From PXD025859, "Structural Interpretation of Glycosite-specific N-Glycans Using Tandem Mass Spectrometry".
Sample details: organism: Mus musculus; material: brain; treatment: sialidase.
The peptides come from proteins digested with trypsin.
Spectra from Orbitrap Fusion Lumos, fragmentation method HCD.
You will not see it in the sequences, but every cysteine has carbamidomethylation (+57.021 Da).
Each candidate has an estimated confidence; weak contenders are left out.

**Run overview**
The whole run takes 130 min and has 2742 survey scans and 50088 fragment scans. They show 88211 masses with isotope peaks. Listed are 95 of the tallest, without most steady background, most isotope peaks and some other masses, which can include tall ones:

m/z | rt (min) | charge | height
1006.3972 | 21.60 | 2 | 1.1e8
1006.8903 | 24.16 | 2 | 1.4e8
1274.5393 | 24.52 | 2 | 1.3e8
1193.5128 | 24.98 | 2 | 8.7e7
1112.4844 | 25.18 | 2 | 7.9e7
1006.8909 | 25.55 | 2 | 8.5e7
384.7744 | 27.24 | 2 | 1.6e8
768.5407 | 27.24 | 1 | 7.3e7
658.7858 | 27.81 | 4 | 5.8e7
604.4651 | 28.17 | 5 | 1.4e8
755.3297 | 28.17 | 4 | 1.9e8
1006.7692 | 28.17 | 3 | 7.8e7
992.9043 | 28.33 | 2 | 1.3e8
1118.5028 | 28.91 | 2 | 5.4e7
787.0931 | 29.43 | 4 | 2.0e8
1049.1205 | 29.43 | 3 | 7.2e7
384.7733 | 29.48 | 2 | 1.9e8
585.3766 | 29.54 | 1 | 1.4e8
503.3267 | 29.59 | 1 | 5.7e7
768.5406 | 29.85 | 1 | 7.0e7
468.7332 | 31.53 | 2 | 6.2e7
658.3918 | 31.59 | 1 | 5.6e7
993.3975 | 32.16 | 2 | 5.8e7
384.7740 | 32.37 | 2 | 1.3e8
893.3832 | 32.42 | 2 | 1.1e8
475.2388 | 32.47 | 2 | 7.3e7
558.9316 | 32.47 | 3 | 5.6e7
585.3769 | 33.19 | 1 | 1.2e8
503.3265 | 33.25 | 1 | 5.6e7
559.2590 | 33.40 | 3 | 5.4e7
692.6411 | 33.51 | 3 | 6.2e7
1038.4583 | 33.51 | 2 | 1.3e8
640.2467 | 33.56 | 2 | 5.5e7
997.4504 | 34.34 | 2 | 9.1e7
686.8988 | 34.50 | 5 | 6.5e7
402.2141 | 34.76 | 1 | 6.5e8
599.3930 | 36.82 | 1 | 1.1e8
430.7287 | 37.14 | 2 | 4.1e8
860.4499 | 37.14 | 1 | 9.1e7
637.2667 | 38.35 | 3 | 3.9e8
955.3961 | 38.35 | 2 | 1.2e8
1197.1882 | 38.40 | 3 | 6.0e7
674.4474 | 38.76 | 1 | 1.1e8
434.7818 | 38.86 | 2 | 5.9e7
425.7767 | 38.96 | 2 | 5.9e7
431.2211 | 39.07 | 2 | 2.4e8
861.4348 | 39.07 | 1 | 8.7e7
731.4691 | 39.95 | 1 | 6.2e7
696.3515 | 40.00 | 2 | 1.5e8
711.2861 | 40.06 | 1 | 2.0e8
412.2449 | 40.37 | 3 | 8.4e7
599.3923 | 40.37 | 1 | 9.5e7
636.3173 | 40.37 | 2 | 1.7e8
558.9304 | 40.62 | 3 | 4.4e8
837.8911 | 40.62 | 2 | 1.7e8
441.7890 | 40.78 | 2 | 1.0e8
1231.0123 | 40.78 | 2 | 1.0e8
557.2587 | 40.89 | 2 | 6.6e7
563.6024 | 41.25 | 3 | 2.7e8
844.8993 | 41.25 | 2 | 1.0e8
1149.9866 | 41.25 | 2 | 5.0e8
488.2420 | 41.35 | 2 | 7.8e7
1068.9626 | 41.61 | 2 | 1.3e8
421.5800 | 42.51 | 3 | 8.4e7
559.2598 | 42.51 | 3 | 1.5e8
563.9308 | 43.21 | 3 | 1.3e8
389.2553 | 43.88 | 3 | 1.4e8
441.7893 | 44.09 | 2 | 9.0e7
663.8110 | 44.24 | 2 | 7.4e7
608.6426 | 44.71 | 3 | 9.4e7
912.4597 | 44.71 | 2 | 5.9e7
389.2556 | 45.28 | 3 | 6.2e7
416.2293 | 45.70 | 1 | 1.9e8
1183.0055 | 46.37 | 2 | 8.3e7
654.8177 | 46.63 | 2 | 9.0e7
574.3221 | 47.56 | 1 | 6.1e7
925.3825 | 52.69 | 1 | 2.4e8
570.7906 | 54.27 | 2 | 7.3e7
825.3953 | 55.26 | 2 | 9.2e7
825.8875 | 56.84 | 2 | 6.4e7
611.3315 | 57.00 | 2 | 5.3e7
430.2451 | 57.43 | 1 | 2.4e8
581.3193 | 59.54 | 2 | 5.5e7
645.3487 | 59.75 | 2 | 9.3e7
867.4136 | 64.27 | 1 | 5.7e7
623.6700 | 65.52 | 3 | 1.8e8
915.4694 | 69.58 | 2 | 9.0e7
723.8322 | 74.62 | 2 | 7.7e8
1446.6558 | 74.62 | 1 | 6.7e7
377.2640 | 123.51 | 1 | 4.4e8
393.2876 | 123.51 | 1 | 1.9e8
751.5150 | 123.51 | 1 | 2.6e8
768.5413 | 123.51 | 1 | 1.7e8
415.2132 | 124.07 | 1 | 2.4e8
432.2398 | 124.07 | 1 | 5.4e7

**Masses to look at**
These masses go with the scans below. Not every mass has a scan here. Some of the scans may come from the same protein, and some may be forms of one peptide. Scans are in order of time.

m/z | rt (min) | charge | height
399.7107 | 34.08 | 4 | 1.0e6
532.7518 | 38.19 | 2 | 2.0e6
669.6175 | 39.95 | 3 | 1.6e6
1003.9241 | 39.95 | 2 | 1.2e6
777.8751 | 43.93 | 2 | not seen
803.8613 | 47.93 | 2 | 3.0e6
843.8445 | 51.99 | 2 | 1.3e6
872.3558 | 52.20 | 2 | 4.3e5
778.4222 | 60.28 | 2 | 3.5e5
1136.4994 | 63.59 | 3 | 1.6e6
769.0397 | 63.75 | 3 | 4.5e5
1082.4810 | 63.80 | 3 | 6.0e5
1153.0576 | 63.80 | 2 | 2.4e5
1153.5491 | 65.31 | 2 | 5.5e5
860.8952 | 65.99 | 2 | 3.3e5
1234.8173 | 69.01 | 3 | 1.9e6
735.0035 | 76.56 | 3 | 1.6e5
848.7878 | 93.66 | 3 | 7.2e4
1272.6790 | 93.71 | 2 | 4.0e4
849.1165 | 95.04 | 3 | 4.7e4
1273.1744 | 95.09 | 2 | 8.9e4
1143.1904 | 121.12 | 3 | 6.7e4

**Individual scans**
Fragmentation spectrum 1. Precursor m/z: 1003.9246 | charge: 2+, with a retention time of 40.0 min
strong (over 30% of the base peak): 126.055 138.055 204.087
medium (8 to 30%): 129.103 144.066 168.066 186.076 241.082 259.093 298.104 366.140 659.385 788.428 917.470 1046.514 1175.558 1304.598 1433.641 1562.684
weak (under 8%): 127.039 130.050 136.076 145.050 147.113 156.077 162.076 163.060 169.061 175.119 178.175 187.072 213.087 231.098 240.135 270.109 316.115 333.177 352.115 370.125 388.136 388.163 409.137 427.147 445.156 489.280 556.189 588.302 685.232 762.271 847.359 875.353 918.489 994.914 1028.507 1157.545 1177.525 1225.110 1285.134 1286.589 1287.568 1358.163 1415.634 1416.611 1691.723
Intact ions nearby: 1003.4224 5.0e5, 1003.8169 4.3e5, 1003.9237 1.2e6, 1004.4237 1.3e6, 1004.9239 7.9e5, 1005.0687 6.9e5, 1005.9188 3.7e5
Peaks accounted for: y1-H2O (129.103); y1 (147.113); b2-H2O (169.061); b2 (187.072); b3-H2O (298.104); b3 (316.115); y3 (333.177); EEE-H2O internal (370.125); EEE internal (388.136); b4-H2O (427.147); b4 (445.156); y4 (489.280); b5-H2O (556.189); y6 (659.385); b6-H2O (685.232); y7 (788.428); y8 (917.470); precursor-H2O(2+) (994.914); y9-H2O (1028.507); y9 (1046.514); y10-H2O (1157.545); y10 (1175.558); y11-H2O (1286.589); y11-NH3 (1287.568); y11 (1304.598); y12-H2O (1415.634); y12-NH3 (1416.611); y12 (1433.641); y13 (1562.684); y14 (1691.723)
ID: EGEEEEEEEEEGLRGEK
Reliability: confident, 99%
Close rivals: none

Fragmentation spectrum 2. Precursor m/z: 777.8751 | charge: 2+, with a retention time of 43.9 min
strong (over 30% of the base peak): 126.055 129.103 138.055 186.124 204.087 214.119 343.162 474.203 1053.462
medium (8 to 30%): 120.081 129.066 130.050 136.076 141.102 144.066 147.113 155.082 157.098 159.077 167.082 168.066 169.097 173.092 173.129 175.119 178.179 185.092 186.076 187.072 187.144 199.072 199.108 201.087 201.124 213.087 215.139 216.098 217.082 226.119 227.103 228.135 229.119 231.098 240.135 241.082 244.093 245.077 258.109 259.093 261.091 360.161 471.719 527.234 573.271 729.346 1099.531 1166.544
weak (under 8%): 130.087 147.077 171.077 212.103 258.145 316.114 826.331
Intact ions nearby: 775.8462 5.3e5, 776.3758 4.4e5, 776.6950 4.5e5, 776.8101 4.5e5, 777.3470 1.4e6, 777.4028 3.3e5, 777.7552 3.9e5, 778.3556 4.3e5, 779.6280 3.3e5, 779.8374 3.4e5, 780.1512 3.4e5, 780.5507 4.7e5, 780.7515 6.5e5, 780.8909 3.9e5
Peaks accounted for: no ion series assigned
ID: none found

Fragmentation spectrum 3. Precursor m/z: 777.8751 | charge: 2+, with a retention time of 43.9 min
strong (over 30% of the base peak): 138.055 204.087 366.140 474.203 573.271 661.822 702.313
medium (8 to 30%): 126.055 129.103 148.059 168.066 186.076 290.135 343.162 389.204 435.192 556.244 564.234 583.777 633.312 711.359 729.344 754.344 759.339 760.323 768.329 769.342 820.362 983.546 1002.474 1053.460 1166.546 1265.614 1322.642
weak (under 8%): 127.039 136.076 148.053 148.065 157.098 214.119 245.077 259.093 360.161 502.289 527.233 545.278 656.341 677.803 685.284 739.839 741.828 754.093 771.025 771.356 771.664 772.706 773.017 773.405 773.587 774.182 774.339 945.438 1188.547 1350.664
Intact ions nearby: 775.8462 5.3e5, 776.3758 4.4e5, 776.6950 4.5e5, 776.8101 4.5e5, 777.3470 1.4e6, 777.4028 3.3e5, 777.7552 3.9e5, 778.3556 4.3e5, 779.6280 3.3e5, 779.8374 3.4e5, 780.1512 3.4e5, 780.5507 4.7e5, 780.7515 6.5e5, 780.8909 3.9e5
Peaks accounted for: y3 (290.135); y4 (389.204); y5 (502.289); b10(2+) (527.233); b11(2+) (583.777); b12(2+) (633.312); b13(2+) (661.822); b14(2+) (711.359); b10 (1053.460); b11 (1166.546); b12 (1265.614); b13 (1322.642)
ID: VQAEHSESGQLVGVD
Reliability: likely, 65%
Close rivals: none

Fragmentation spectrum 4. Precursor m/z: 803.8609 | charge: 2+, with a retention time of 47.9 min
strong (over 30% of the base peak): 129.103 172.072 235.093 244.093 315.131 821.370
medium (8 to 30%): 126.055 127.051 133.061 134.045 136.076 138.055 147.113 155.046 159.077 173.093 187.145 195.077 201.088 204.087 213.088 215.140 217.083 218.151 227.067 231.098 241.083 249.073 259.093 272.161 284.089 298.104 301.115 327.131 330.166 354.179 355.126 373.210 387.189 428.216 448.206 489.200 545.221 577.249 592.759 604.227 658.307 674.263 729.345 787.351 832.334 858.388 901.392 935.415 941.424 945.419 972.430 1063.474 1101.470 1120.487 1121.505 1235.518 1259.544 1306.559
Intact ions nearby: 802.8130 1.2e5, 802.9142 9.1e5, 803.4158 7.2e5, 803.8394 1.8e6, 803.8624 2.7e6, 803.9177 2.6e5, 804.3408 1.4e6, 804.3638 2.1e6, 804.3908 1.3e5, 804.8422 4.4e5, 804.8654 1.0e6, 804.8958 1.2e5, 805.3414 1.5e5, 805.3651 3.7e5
Peaks accounted for: y1 (134.045); y2-H2O (217.083); b2-NH3 (227.067); y2 (235.093); b2 (244.093); TGL internal (272.161); b3-NH3 (298.104); b3 (315.131); y3-H2O (330.166); TGLT internal (373.210); y4-H2O (387.189); b4 (428.216); b11-H2O(2+) (592.759); b8 (901.392); b9 (972.430); b10 (1101.470); b12 (1259.544)
ID: DQALKDDDAETGLTD
Reliability: confident, 99%
Close rivals: none

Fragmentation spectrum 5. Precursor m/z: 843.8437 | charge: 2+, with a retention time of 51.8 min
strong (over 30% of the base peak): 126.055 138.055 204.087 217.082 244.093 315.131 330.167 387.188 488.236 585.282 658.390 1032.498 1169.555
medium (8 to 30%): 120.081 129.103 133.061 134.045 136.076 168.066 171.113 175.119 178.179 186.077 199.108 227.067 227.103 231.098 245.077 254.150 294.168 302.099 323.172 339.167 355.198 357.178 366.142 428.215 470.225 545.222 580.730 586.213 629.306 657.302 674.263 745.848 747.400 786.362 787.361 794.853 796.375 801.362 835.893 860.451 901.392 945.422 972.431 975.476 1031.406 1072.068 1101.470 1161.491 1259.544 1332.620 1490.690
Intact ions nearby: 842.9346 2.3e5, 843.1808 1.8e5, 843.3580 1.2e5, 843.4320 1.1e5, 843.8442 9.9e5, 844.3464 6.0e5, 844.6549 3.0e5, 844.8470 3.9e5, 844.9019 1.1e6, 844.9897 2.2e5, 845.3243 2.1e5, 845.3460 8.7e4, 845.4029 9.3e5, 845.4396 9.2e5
Against scan 4, this peptide measures about 79.97 Da heavier. Recurring here: that scan's b2, b3, b4, b8, b9, b10, b12 and y1.
Peaks accounted for: y1 (134.045); y2-H3PO4 (217.082); b2-NH3 (227.067); b2 (244.093); DDA internal (302.099); b3 (315.131); y3-H3PO4 (330.167); y4-H3PO4 (387.188); b4 (428.215); y5-H3PO4 (488.236); y5 (586.213); b7 (786.362); precursor-H3PO4(2+) (794.853); b8 (901.392); b9 (972.431); b10 (1101.470); y11-H3PO4 (1161.491); b12 (1259.544)
ID: DQALKDDDAETGLT(+79.97)D
Reliability: confident, 99%
Close rivals: none

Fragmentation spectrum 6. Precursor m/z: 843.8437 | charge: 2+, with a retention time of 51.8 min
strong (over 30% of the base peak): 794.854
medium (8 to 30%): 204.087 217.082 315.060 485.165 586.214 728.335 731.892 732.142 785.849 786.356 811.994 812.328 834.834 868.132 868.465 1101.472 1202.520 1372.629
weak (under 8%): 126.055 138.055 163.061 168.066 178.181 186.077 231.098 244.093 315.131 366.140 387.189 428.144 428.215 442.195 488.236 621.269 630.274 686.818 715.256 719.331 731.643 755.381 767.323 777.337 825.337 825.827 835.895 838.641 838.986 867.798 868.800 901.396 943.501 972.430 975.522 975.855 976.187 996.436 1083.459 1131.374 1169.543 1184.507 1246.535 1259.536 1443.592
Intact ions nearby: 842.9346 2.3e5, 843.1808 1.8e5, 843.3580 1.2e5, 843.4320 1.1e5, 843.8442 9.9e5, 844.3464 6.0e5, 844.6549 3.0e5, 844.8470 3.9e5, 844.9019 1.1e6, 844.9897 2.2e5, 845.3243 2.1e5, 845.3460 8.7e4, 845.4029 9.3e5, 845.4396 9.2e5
Same precursor as scan 5 and at about the same time. Recurring here: that scan's b2, b3, b4, b8, b9, b10, b12 and y5.
Peaks accounted for: y2-H3PO4 (217.082); ET internal (231.098); b2 (244.093); y2 (315.060); b3 (315.131); y4-H3PO4 (387.189); y3 (428.144); b4 (428.215); b8-H2O(2+) (442.195); y4 (485.165); y5-H3PO4 (488.236); y5 (586.214); b12-H2O(2+) (621.269); b12(2+) (630.274); b13(2+) (686.818); y6 (715.256); b14-H3PO4(2+) (728.335); precursor-H3PO4(2+) (794.854); precursor-H2O(2+) (834.834); b8 (901.396); b9 (972.430); b10-H2O (1083.459); b10 (1101.472); y10 (1131.374); b11-H2O (1184.507); b11 (1202.520); b12 (1259.536); b13 (1372.629); y13 (1443.592)
ID: DQALKDDDAETGLT(+79.97)D
Reliability: confident, 99%
Close rivals: none

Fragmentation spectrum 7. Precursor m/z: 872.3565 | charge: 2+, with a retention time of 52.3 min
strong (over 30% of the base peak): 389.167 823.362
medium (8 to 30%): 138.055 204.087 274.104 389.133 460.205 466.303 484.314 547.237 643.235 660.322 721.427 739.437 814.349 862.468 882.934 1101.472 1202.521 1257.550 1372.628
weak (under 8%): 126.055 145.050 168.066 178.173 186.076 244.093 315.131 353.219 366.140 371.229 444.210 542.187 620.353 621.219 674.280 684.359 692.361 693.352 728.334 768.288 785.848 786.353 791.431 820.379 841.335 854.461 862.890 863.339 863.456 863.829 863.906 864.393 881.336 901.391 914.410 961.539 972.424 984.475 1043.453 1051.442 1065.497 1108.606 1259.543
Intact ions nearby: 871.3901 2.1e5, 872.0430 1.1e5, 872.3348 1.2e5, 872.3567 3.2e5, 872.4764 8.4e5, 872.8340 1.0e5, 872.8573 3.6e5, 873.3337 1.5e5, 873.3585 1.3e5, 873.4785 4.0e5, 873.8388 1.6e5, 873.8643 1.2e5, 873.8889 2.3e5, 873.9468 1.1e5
Compared with scan 5, this peptide measures about 57.03 Da heavier. Shared peaks include scan 5's b2, b3, b8, b9, b10 and b12. Shifted by that mass: that scan's y5 to 643.235 (y6 here).
Peaks accounted for: b2 (244.093); y3-H3PO4 (274.104); b3 (315.131); y5-H3PO4 (444.210); y5 (542.187); y6 (643.235); b14-H3PO4(2+) (728.334); b15-H3PO4(2+) (785.848); b15-H3PO4(2+) iso1 (786.353); precursor-H3PO4(2+) (823.362); b8 (901.391); b9 (972.424); b10 (1101.472); b11 (1202.521); b12 (1259.543); b13 (1372.628)
ID: DQALKDDDAETGLT(+79.97)DG
Reliability: confident, 99%
Close rivals: none

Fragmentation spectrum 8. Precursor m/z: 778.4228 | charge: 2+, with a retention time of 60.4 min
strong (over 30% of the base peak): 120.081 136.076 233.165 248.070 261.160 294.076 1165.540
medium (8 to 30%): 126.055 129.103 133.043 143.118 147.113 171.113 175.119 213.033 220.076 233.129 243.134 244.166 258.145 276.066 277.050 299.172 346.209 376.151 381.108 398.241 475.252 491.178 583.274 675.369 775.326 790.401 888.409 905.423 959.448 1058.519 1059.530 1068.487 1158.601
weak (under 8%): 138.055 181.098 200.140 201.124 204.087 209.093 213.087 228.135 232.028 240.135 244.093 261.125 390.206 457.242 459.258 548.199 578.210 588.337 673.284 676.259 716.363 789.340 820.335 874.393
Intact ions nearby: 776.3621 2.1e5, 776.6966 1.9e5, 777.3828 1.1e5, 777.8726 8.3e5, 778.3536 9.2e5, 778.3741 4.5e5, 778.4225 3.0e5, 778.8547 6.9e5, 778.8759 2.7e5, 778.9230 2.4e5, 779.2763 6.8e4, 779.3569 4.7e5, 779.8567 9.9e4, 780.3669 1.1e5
Peaks accounted for: y1-H2O (129.103); a2 (143.118); y1 (147.113); b2 (171.113); y2 (244.166); b3 (299.172); b4 (398.241); y4 (459.258); y10 (1059.530); y11 (1158.601)
ID: GIQVVGDDLTVTNPK
Reliability: probable, 90%
Close rivals: none

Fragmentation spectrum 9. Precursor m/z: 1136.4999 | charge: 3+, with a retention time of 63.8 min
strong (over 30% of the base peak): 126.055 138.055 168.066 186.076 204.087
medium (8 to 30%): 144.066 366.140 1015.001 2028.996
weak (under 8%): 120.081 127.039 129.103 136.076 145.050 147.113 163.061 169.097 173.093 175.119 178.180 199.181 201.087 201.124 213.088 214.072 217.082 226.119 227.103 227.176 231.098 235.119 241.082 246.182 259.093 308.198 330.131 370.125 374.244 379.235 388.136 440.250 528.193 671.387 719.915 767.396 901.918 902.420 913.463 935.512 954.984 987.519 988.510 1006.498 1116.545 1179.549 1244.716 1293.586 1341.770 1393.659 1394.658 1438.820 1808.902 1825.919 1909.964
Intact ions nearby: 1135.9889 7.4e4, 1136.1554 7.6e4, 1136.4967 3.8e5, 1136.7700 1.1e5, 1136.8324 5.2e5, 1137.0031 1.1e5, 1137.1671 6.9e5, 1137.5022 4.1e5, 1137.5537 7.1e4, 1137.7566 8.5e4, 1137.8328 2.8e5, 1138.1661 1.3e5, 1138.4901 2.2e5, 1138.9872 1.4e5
Peaks accounted for: immonium F (120.081); y1-H2O (129.103); immonium Y (136.076); oxonium HexNAc fragment (138.055); oxonium HexNAc fragment (144.066); y1 (147.113); oxonium HexNAc-2H2O (168.066); oxonium HexNAc-H2O (186.076); a2 (199.181); oxonium HexNAc (204.087); b2 (227.176); y2 (246.182); oxonium HexHexNAc (366.140); b3 (374.244); oxonium Hex2HexNAc (528.193); Y1(2+) (1015.001); Y2(2+) (1116.545); b9 (1179.549); b10 (1293.586); Y0 (1825.919); Y1 (2028.996)
ID: LLFFDNYEHN(+1581.56)TSVVK
Reliability: probable, 90%
Close rivals: none

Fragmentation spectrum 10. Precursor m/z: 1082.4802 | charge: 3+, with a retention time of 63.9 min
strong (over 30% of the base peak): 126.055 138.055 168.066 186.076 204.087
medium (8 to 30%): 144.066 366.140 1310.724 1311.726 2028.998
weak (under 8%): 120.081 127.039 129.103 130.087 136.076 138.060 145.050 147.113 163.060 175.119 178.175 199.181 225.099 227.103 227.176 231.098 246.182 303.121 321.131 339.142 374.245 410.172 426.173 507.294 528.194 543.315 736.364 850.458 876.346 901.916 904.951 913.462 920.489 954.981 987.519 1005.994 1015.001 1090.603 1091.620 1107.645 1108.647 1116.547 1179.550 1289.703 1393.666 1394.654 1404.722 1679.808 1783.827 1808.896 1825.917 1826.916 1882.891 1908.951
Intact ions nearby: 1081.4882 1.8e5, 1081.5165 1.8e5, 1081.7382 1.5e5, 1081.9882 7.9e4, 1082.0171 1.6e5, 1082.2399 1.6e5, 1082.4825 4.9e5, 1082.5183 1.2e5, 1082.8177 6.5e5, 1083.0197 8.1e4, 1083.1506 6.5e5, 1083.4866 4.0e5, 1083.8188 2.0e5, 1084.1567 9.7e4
Peaks accounted for: immonium F (120.081); y1-H2O (129.103); y1-NH3 (130.087); immonium Y (136.076); oxonium HexNAc fragment (138.055); oxonium HexNAc fragment (144.066); y1 (147.113); oxonium HexNAc-2H2O (168.066); oxonium HexNAc-H2O (186.076); a2 (199.181); oxonium HexNAc (204.087); b2 (227.176); y2 (246.182); oxonium HexHexNAc (366.140); b3 (374.245); FFD internal (410.172); oxonium Hex2HexNAc (528.194); Y1(2+) (1015.001); Y2(2+) (1116.547); b9 (1179.550); b14 (1679.808); Y0 (1825.917); Y0 iso1 (1826.916); Y1 (2028.998)
ID: LLFFDNYEHN(+1419.50)TSVVK
Reliability: probable, 90%
Close rivals: none

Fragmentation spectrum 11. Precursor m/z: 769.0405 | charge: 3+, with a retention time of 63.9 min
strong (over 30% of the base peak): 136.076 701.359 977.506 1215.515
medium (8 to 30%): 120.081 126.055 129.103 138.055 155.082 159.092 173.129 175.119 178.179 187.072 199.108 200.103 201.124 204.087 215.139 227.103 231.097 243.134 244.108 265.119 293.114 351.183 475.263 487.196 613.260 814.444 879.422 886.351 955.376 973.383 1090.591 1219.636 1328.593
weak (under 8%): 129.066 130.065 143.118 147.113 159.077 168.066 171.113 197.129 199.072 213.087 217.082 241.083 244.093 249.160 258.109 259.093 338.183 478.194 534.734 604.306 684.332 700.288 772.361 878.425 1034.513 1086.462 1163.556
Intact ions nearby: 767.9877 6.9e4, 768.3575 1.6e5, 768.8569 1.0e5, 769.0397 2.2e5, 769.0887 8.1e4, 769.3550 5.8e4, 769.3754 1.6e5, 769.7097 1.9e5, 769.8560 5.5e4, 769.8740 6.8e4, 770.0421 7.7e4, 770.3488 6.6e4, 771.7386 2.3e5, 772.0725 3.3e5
Peaks accounted for: immonium Y (136.076); SA internal (159.077); SI-CO internal (173.129); y1 (175.119); AD internal (187.072); ES-H2O internal (199.072); PE-CO internal (199.108); AQ internal (200.103); SI internal (201.124); TE-H2O internal (213.087); IE-CO internal (215.139); ES internal (217.082); PE internal (227.103); TE internal (231.097); IE internal (243.134); y6(2+) (351.183); y4 (475.263); b10-H2O(2+) (478.194); b10(2+) (487.196); b11-H2O(2+) (534.734); y5 (604.306); b6 (613.260); y6-NH3 (684.332); b7 (700.288); y6 (701.359); y7 (814.444); b9 (886.351); b10-H2O (955.376); b10 (973.383); y8 (977.506); b11 (1086.462); y9 (1090.591); b12 (1215.515); y10 (1219.636); b13 (1328.593)
ID: HSSATESADSIEIYIPEAQTR
Reliability: confident, 99%
Close rivals: none

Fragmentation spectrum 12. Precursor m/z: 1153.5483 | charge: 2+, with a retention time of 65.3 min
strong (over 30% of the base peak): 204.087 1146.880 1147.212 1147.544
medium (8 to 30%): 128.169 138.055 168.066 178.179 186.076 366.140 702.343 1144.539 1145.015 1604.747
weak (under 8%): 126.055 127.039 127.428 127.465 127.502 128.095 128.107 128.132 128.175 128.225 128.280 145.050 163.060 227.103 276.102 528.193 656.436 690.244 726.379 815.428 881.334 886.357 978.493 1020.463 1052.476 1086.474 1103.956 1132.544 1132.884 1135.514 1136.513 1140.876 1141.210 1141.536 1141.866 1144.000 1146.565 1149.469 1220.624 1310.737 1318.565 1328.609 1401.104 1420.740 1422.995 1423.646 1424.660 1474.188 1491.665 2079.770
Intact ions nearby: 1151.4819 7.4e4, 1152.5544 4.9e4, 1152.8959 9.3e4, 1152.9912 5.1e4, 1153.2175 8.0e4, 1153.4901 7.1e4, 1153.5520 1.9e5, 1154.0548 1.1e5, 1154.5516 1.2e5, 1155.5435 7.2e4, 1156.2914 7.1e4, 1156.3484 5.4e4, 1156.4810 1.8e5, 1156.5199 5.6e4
Against scan 11, this peptide measures about 0.98 Da heavier. Recurring here: that scan's b9, b11 and b13. Moved by the same mass: scan 11's y6 to 702.343, y7 to 815.428, y8 to 978.493, y10 to 1220.624.
Peaks accounted for: y6 (702.343); y7 (815.428); b9 (886.357); y8 (978.493); b11 (1086.474); precursor-H2O(2+) (1144.539); y10 (1220.624); b13 (1328.609); y12 (1420.740); b14 (1491.665); b15 (1604.747)
ID: HSSATESADSIEIYIPEAQ(+0.98)TR
Reliability: likely, 70%
Close rivals: none

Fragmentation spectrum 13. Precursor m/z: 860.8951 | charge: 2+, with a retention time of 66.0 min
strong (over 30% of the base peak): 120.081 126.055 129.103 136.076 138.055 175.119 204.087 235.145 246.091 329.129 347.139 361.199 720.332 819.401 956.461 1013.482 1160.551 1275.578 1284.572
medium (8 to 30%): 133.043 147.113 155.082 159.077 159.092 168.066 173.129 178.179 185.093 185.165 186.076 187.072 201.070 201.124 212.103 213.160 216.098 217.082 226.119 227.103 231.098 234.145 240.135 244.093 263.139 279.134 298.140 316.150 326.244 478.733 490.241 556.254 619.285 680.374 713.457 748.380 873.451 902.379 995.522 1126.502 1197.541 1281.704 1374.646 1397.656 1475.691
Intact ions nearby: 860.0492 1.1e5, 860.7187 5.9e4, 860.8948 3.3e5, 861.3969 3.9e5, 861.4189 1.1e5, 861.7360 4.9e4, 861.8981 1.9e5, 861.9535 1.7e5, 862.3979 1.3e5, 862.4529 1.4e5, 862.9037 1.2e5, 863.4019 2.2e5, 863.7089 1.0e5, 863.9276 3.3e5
Peaks accounted for: immonium F (120.081); immonium W (159.092); TV-CO internal (173.129); y1 (175.119); TV internal (201.124); NT internal (216.098); TE internal (231.098); b2 (246.091); TVD-H2O internal (298.140); TVD internal (316.150); b3-H2O (329.129); b3 (347.139); y2 (361.199); y7(2+) (478.733); y3 (490.241); y4 (619.285); y5 (720.332); y6 (819.401); b8 (902.379); y7 (956.461); y8 (1013.482); y9 (1160.551); y10 (1275.578); y11 (1374.646); y12 (1475.691)
ID: MNTVDFGHVTEEWR
Reliability: confident, 99%
Close rivals: none

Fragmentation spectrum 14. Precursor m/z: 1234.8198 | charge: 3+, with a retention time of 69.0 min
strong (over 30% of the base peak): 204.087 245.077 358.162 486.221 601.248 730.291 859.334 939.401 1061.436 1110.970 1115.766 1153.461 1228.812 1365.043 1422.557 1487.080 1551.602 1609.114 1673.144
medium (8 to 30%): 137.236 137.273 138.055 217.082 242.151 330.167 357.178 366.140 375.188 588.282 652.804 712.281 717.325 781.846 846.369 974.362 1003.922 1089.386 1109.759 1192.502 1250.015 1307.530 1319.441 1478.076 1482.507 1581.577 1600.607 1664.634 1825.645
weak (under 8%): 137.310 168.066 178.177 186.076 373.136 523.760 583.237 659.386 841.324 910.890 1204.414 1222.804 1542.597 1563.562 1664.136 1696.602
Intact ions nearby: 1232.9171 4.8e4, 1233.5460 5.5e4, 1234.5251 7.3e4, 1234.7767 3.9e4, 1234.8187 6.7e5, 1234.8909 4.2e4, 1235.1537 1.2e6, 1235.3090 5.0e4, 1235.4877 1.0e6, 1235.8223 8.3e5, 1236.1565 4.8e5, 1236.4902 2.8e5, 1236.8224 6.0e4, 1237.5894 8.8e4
Peaks accounted for: a2 (217.082); IQ internal (242.151); b2 (245.077); a3 (330.167); IQD internal (357.178); b3 (358.162); QDE internal (373.136); b4 (486.221); y9(2+) (523.760); b5-H2O (583.237); y10(2+) (588.282); b5 (601.248); y11(2+) (652.804); y6 (659.386); b6-H2O (712.281); y12(2+) (717.325); b6 (730.291); y13(2+) (781.846); b7-H2O (841.324); y14(2+) (846.369); b7 (859.334); y15(2+) (910.890); y16(2+) (939.401); b8 (974.362); y17(2+) (1003.922); y18(2+) (1061.436); b9 (1089.386); y19(2+) (1110.970); y28(3+) (1115.766); y29(3+) (1153.461); y20(2+) (1192.502); b10 (1204.414); precursor-H2O(3+) (1228.812); y21(2+) (1250.015); y22(2+) (1307.530); b11 (1319.441); y23(2+) (1365.043); y24(2+) (1422.557); y25-H2O(2+) (1478.076); b12 (1482.507); y25(2+) (1487.080); y26-H2O(2+) (1542.597); y26(2+) (1551.602); b13-H2O (1563.562); b13 (1581.577); y27-NH3(2+) (1600.607); y27(2+) (1609.114); y28-H2O(2+) (1664.136); y28-NH3(2+) (1664.634); y28(2+) (1673.144); b14 (1696.602); b15 (1825.645)
ID: DEIQDEEDDDDYVDEGEEEEEEEEEGLRGEK
Reliability: confident, 99%
Close rivals: none

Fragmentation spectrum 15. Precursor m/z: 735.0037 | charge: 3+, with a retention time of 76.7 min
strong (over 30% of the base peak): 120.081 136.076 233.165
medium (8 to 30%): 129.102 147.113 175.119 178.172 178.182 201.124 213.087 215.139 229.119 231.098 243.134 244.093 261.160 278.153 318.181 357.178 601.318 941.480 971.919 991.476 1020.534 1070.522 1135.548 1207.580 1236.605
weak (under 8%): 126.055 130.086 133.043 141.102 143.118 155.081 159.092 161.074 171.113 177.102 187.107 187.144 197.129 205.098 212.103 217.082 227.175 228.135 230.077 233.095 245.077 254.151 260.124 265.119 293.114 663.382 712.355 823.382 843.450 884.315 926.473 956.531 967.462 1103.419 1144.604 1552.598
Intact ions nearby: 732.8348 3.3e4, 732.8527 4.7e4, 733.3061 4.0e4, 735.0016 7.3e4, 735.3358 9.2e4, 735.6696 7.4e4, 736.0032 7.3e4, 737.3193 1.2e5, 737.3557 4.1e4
Peaks accounted for: immonium F (120.081); immonium C(cam) (133.043); immonium W (159.092); y1 (175.119); b2 (228.135); DGG internal (230.077); y5 (663.382); y9 (1020.534); y10 (1135.548); y11 (1236.605)
ID: VQVFCDMSTDGGGWIVFQ(+0.98)R
Reliability: likely, 75%
Close rivals: none

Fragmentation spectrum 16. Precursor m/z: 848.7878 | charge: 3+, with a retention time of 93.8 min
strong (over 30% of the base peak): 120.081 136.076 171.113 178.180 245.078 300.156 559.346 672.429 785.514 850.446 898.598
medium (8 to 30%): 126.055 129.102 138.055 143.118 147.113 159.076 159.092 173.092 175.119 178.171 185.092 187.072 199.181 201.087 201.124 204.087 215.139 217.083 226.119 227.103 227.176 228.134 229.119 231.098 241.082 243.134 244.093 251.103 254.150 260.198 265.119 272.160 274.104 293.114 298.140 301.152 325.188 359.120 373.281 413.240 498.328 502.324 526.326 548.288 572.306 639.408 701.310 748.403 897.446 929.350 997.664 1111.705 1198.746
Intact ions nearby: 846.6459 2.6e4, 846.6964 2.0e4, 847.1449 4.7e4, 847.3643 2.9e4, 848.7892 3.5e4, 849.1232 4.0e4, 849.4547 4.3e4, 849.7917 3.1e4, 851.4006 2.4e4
Peaks accounted for: y1-H2O (129.102); a2 (143.118); y1 (147.113); b2 (171.113); b3-H2O (254.150); y2 (260.198); b3 (272.160); TGD internal (274.104); IGE internal (300.156); TAQ internal (301.152); b4-H2O (325.188); QDD internal (359.120); y3 (373.281); IIGE internal (413.240); y4 (502.324); y5 (559.346); y6 (672.429); b7 (701.310); y7 (785.514); y8 (898.598); y9 (997.664); y10 (1111.705); y11 (1198.746)
ID: VATAQDDITGDGTTSNVLIIGELLK
Reliability: confident, 99%
Close rivals: none

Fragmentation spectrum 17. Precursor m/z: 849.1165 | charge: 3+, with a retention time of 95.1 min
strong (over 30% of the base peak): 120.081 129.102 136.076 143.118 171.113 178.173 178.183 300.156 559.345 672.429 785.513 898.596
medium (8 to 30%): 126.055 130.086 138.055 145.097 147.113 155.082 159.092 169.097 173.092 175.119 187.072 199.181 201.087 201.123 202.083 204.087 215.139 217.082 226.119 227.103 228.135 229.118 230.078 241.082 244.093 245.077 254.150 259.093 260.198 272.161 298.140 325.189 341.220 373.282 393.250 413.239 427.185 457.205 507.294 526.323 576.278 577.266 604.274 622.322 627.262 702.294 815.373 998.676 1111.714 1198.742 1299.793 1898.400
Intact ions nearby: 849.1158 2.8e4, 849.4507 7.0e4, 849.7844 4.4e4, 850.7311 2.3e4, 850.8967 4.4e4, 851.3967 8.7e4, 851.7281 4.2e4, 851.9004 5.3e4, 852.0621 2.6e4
Compared with scan 16, this peptide measures about 0.99 Da heavier. Recurring here: that scan's y2, y3, y5, y6, y7, y8, y10 and y11. Shifted by that mass: scan 16's b7 to 702.294.
Peaks accounted for: y1-H2O (129.102); y1-NH3 (130.086); a2 (143.118); y1 (147.113); b2 (171.113); GDG internal (230.078); b3-H2O (254.150); y2 (260.198); b3 (272.161); IGE internal (300.156); b4-H2O (325.189); y3 (373.282); IIGE internal (413.239); y5 (559.345); y6 (672.429); b7 (702.294); y7 (785.513); b8 (815.373); y8 (898.596); y10 (1111.714); y11 (1198.742); y12 (1299.793)
ID: VATAQ(+0.98)DDITGDGTTSNVLIIGELLK
Reliability: probable, 95%
Close rivals: none

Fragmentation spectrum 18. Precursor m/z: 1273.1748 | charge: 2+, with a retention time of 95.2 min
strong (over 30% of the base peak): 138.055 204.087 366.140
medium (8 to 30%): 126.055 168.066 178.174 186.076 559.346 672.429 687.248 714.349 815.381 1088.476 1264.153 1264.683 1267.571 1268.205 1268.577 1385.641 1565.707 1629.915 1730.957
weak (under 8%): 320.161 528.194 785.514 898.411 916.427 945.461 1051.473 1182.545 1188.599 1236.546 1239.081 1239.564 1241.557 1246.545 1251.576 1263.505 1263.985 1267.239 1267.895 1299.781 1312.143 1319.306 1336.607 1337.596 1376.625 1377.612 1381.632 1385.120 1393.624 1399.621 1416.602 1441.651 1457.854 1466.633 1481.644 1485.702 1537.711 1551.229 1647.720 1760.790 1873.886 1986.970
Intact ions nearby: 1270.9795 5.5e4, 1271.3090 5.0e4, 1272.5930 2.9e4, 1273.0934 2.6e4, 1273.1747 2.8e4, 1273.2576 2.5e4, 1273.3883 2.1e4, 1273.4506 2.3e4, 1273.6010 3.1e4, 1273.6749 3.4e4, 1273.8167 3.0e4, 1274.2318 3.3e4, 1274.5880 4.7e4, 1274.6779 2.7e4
Same neutral mass as scan 17, at another charge and at about the same time. Shared peaks include that scan's b8, y5, y6, y7 and y12.
Peaks accounted for: y5 (559.346); y6 (672.429); y7 (785.514); b8 (815.381); b9-H2O (898.411); b9 (916.427); b11 (1088.476); b13 (1246.545); precursor-H2O(2+) (1264.153); y12 (1299.781); b15-H2O (1416.602); y14 (1457.854); y16 (1629.915); b17 (1647.720); y17 (1730.957); b19 (1873.886); b20 (1986.970)
ID: VATAQ(+0.98)DDITGDGTTSNVLIIGELLK
Reliability: likely, 80%
Close rivals: none

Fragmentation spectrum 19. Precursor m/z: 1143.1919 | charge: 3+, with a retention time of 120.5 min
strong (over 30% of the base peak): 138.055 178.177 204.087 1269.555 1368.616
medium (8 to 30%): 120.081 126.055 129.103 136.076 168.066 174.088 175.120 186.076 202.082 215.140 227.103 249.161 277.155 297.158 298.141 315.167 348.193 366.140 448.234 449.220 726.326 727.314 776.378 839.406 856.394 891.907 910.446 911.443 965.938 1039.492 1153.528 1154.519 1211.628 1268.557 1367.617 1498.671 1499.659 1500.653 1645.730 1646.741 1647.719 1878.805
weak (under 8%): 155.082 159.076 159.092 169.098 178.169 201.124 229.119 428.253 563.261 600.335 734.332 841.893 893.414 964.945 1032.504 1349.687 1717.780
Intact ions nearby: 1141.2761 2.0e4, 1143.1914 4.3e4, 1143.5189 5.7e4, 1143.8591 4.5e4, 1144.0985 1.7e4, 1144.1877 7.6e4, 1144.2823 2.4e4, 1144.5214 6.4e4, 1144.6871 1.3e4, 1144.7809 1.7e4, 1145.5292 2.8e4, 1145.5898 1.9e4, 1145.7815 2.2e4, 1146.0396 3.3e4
Peaks accounted for: no ion series assigned
ID: no confident match

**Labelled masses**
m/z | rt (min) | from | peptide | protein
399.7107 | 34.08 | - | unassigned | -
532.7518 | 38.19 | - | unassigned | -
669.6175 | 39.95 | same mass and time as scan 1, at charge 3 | EGEEEEEEEEEGLRGEK | Anp32e
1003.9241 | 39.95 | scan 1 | EGEEEEEEEEEGLRGEK | Anp32e
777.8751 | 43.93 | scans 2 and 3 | VQAEHSESGQLVGVD (uncertain) | Cct6a, if the peptide is right
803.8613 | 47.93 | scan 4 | DQALKDDDAETGLTD | Syt1
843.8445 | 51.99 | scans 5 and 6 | DQALKDDDAETGLT(+79.97)D | Syt1
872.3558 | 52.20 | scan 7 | DQALKDDDAETGLT(+79.97)DG | Syt1
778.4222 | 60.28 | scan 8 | GIQVVGDDLTVTNPK | Eno1
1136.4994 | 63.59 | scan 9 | LLFFDNYEHN(+1581.56)TSVVK | Scn1b
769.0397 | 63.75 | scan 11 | HSSATESADSIEIYIPEAQTR | Dlgap3
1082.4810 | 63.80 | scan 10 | LLFFDNYEHN(+1419.50)TSVVK | Scn1b
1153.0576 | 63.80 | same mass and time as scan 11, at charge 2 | HSSATESADSIEIYIPEAQTR | Dlgap3
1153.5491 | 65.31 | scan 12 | HSSATESADSIEIYIPEAQ(+0.98)TR (uncertain) | Dlgap3, if the peptide is right
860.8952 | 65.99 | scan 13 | MNTVDFGHVTEEWR | Syt1
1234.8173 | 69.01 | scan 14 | DEIQDEEDDDDYVDEGEEEEEEEEEGLRGEK | Anp32e
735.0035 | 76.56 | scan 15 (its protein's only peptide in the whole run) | VQVFCDMSTDGGGWIVFQ(+0.98)R (uncertain) | TNR, if the peptide is right (rests on one peptide)
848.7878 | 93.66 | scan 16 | VATAQDDITGDGTTSNVLIIGELLK | Cct6a (or a close relative)
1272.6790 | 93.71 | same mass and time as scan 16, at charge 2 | VATAQDDITGDGTTSNVLIIGELLK | Cct6a (or a close relative)
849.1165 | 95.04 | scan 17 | VATAQ(+0.98)DDITGDGTTSNVLIIGELLK | Cct6a (or a close relative)
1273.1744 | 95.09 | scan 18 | VATAQ(+0.98)DDITGDGTTSNVLIIGELLK (uncertain) | Cct6a (or a close relative), if the peptide is right
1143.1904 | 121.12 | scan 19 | unassigned | -

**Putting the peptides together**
- Scans 1 and 14: 2 peptides of Acidic leucine-rich nuclear phosphoprotein 32 family member E (Anp32e, P97822). These scans cover residues 216-246 of its 260 residues.
- Scans 4, 5, 6, 7 and 13: 3 peptides of Synaptotagmin-1 (Syt1, P46096). These scans cover residues 115-130 and 247-260 of its 421 residues.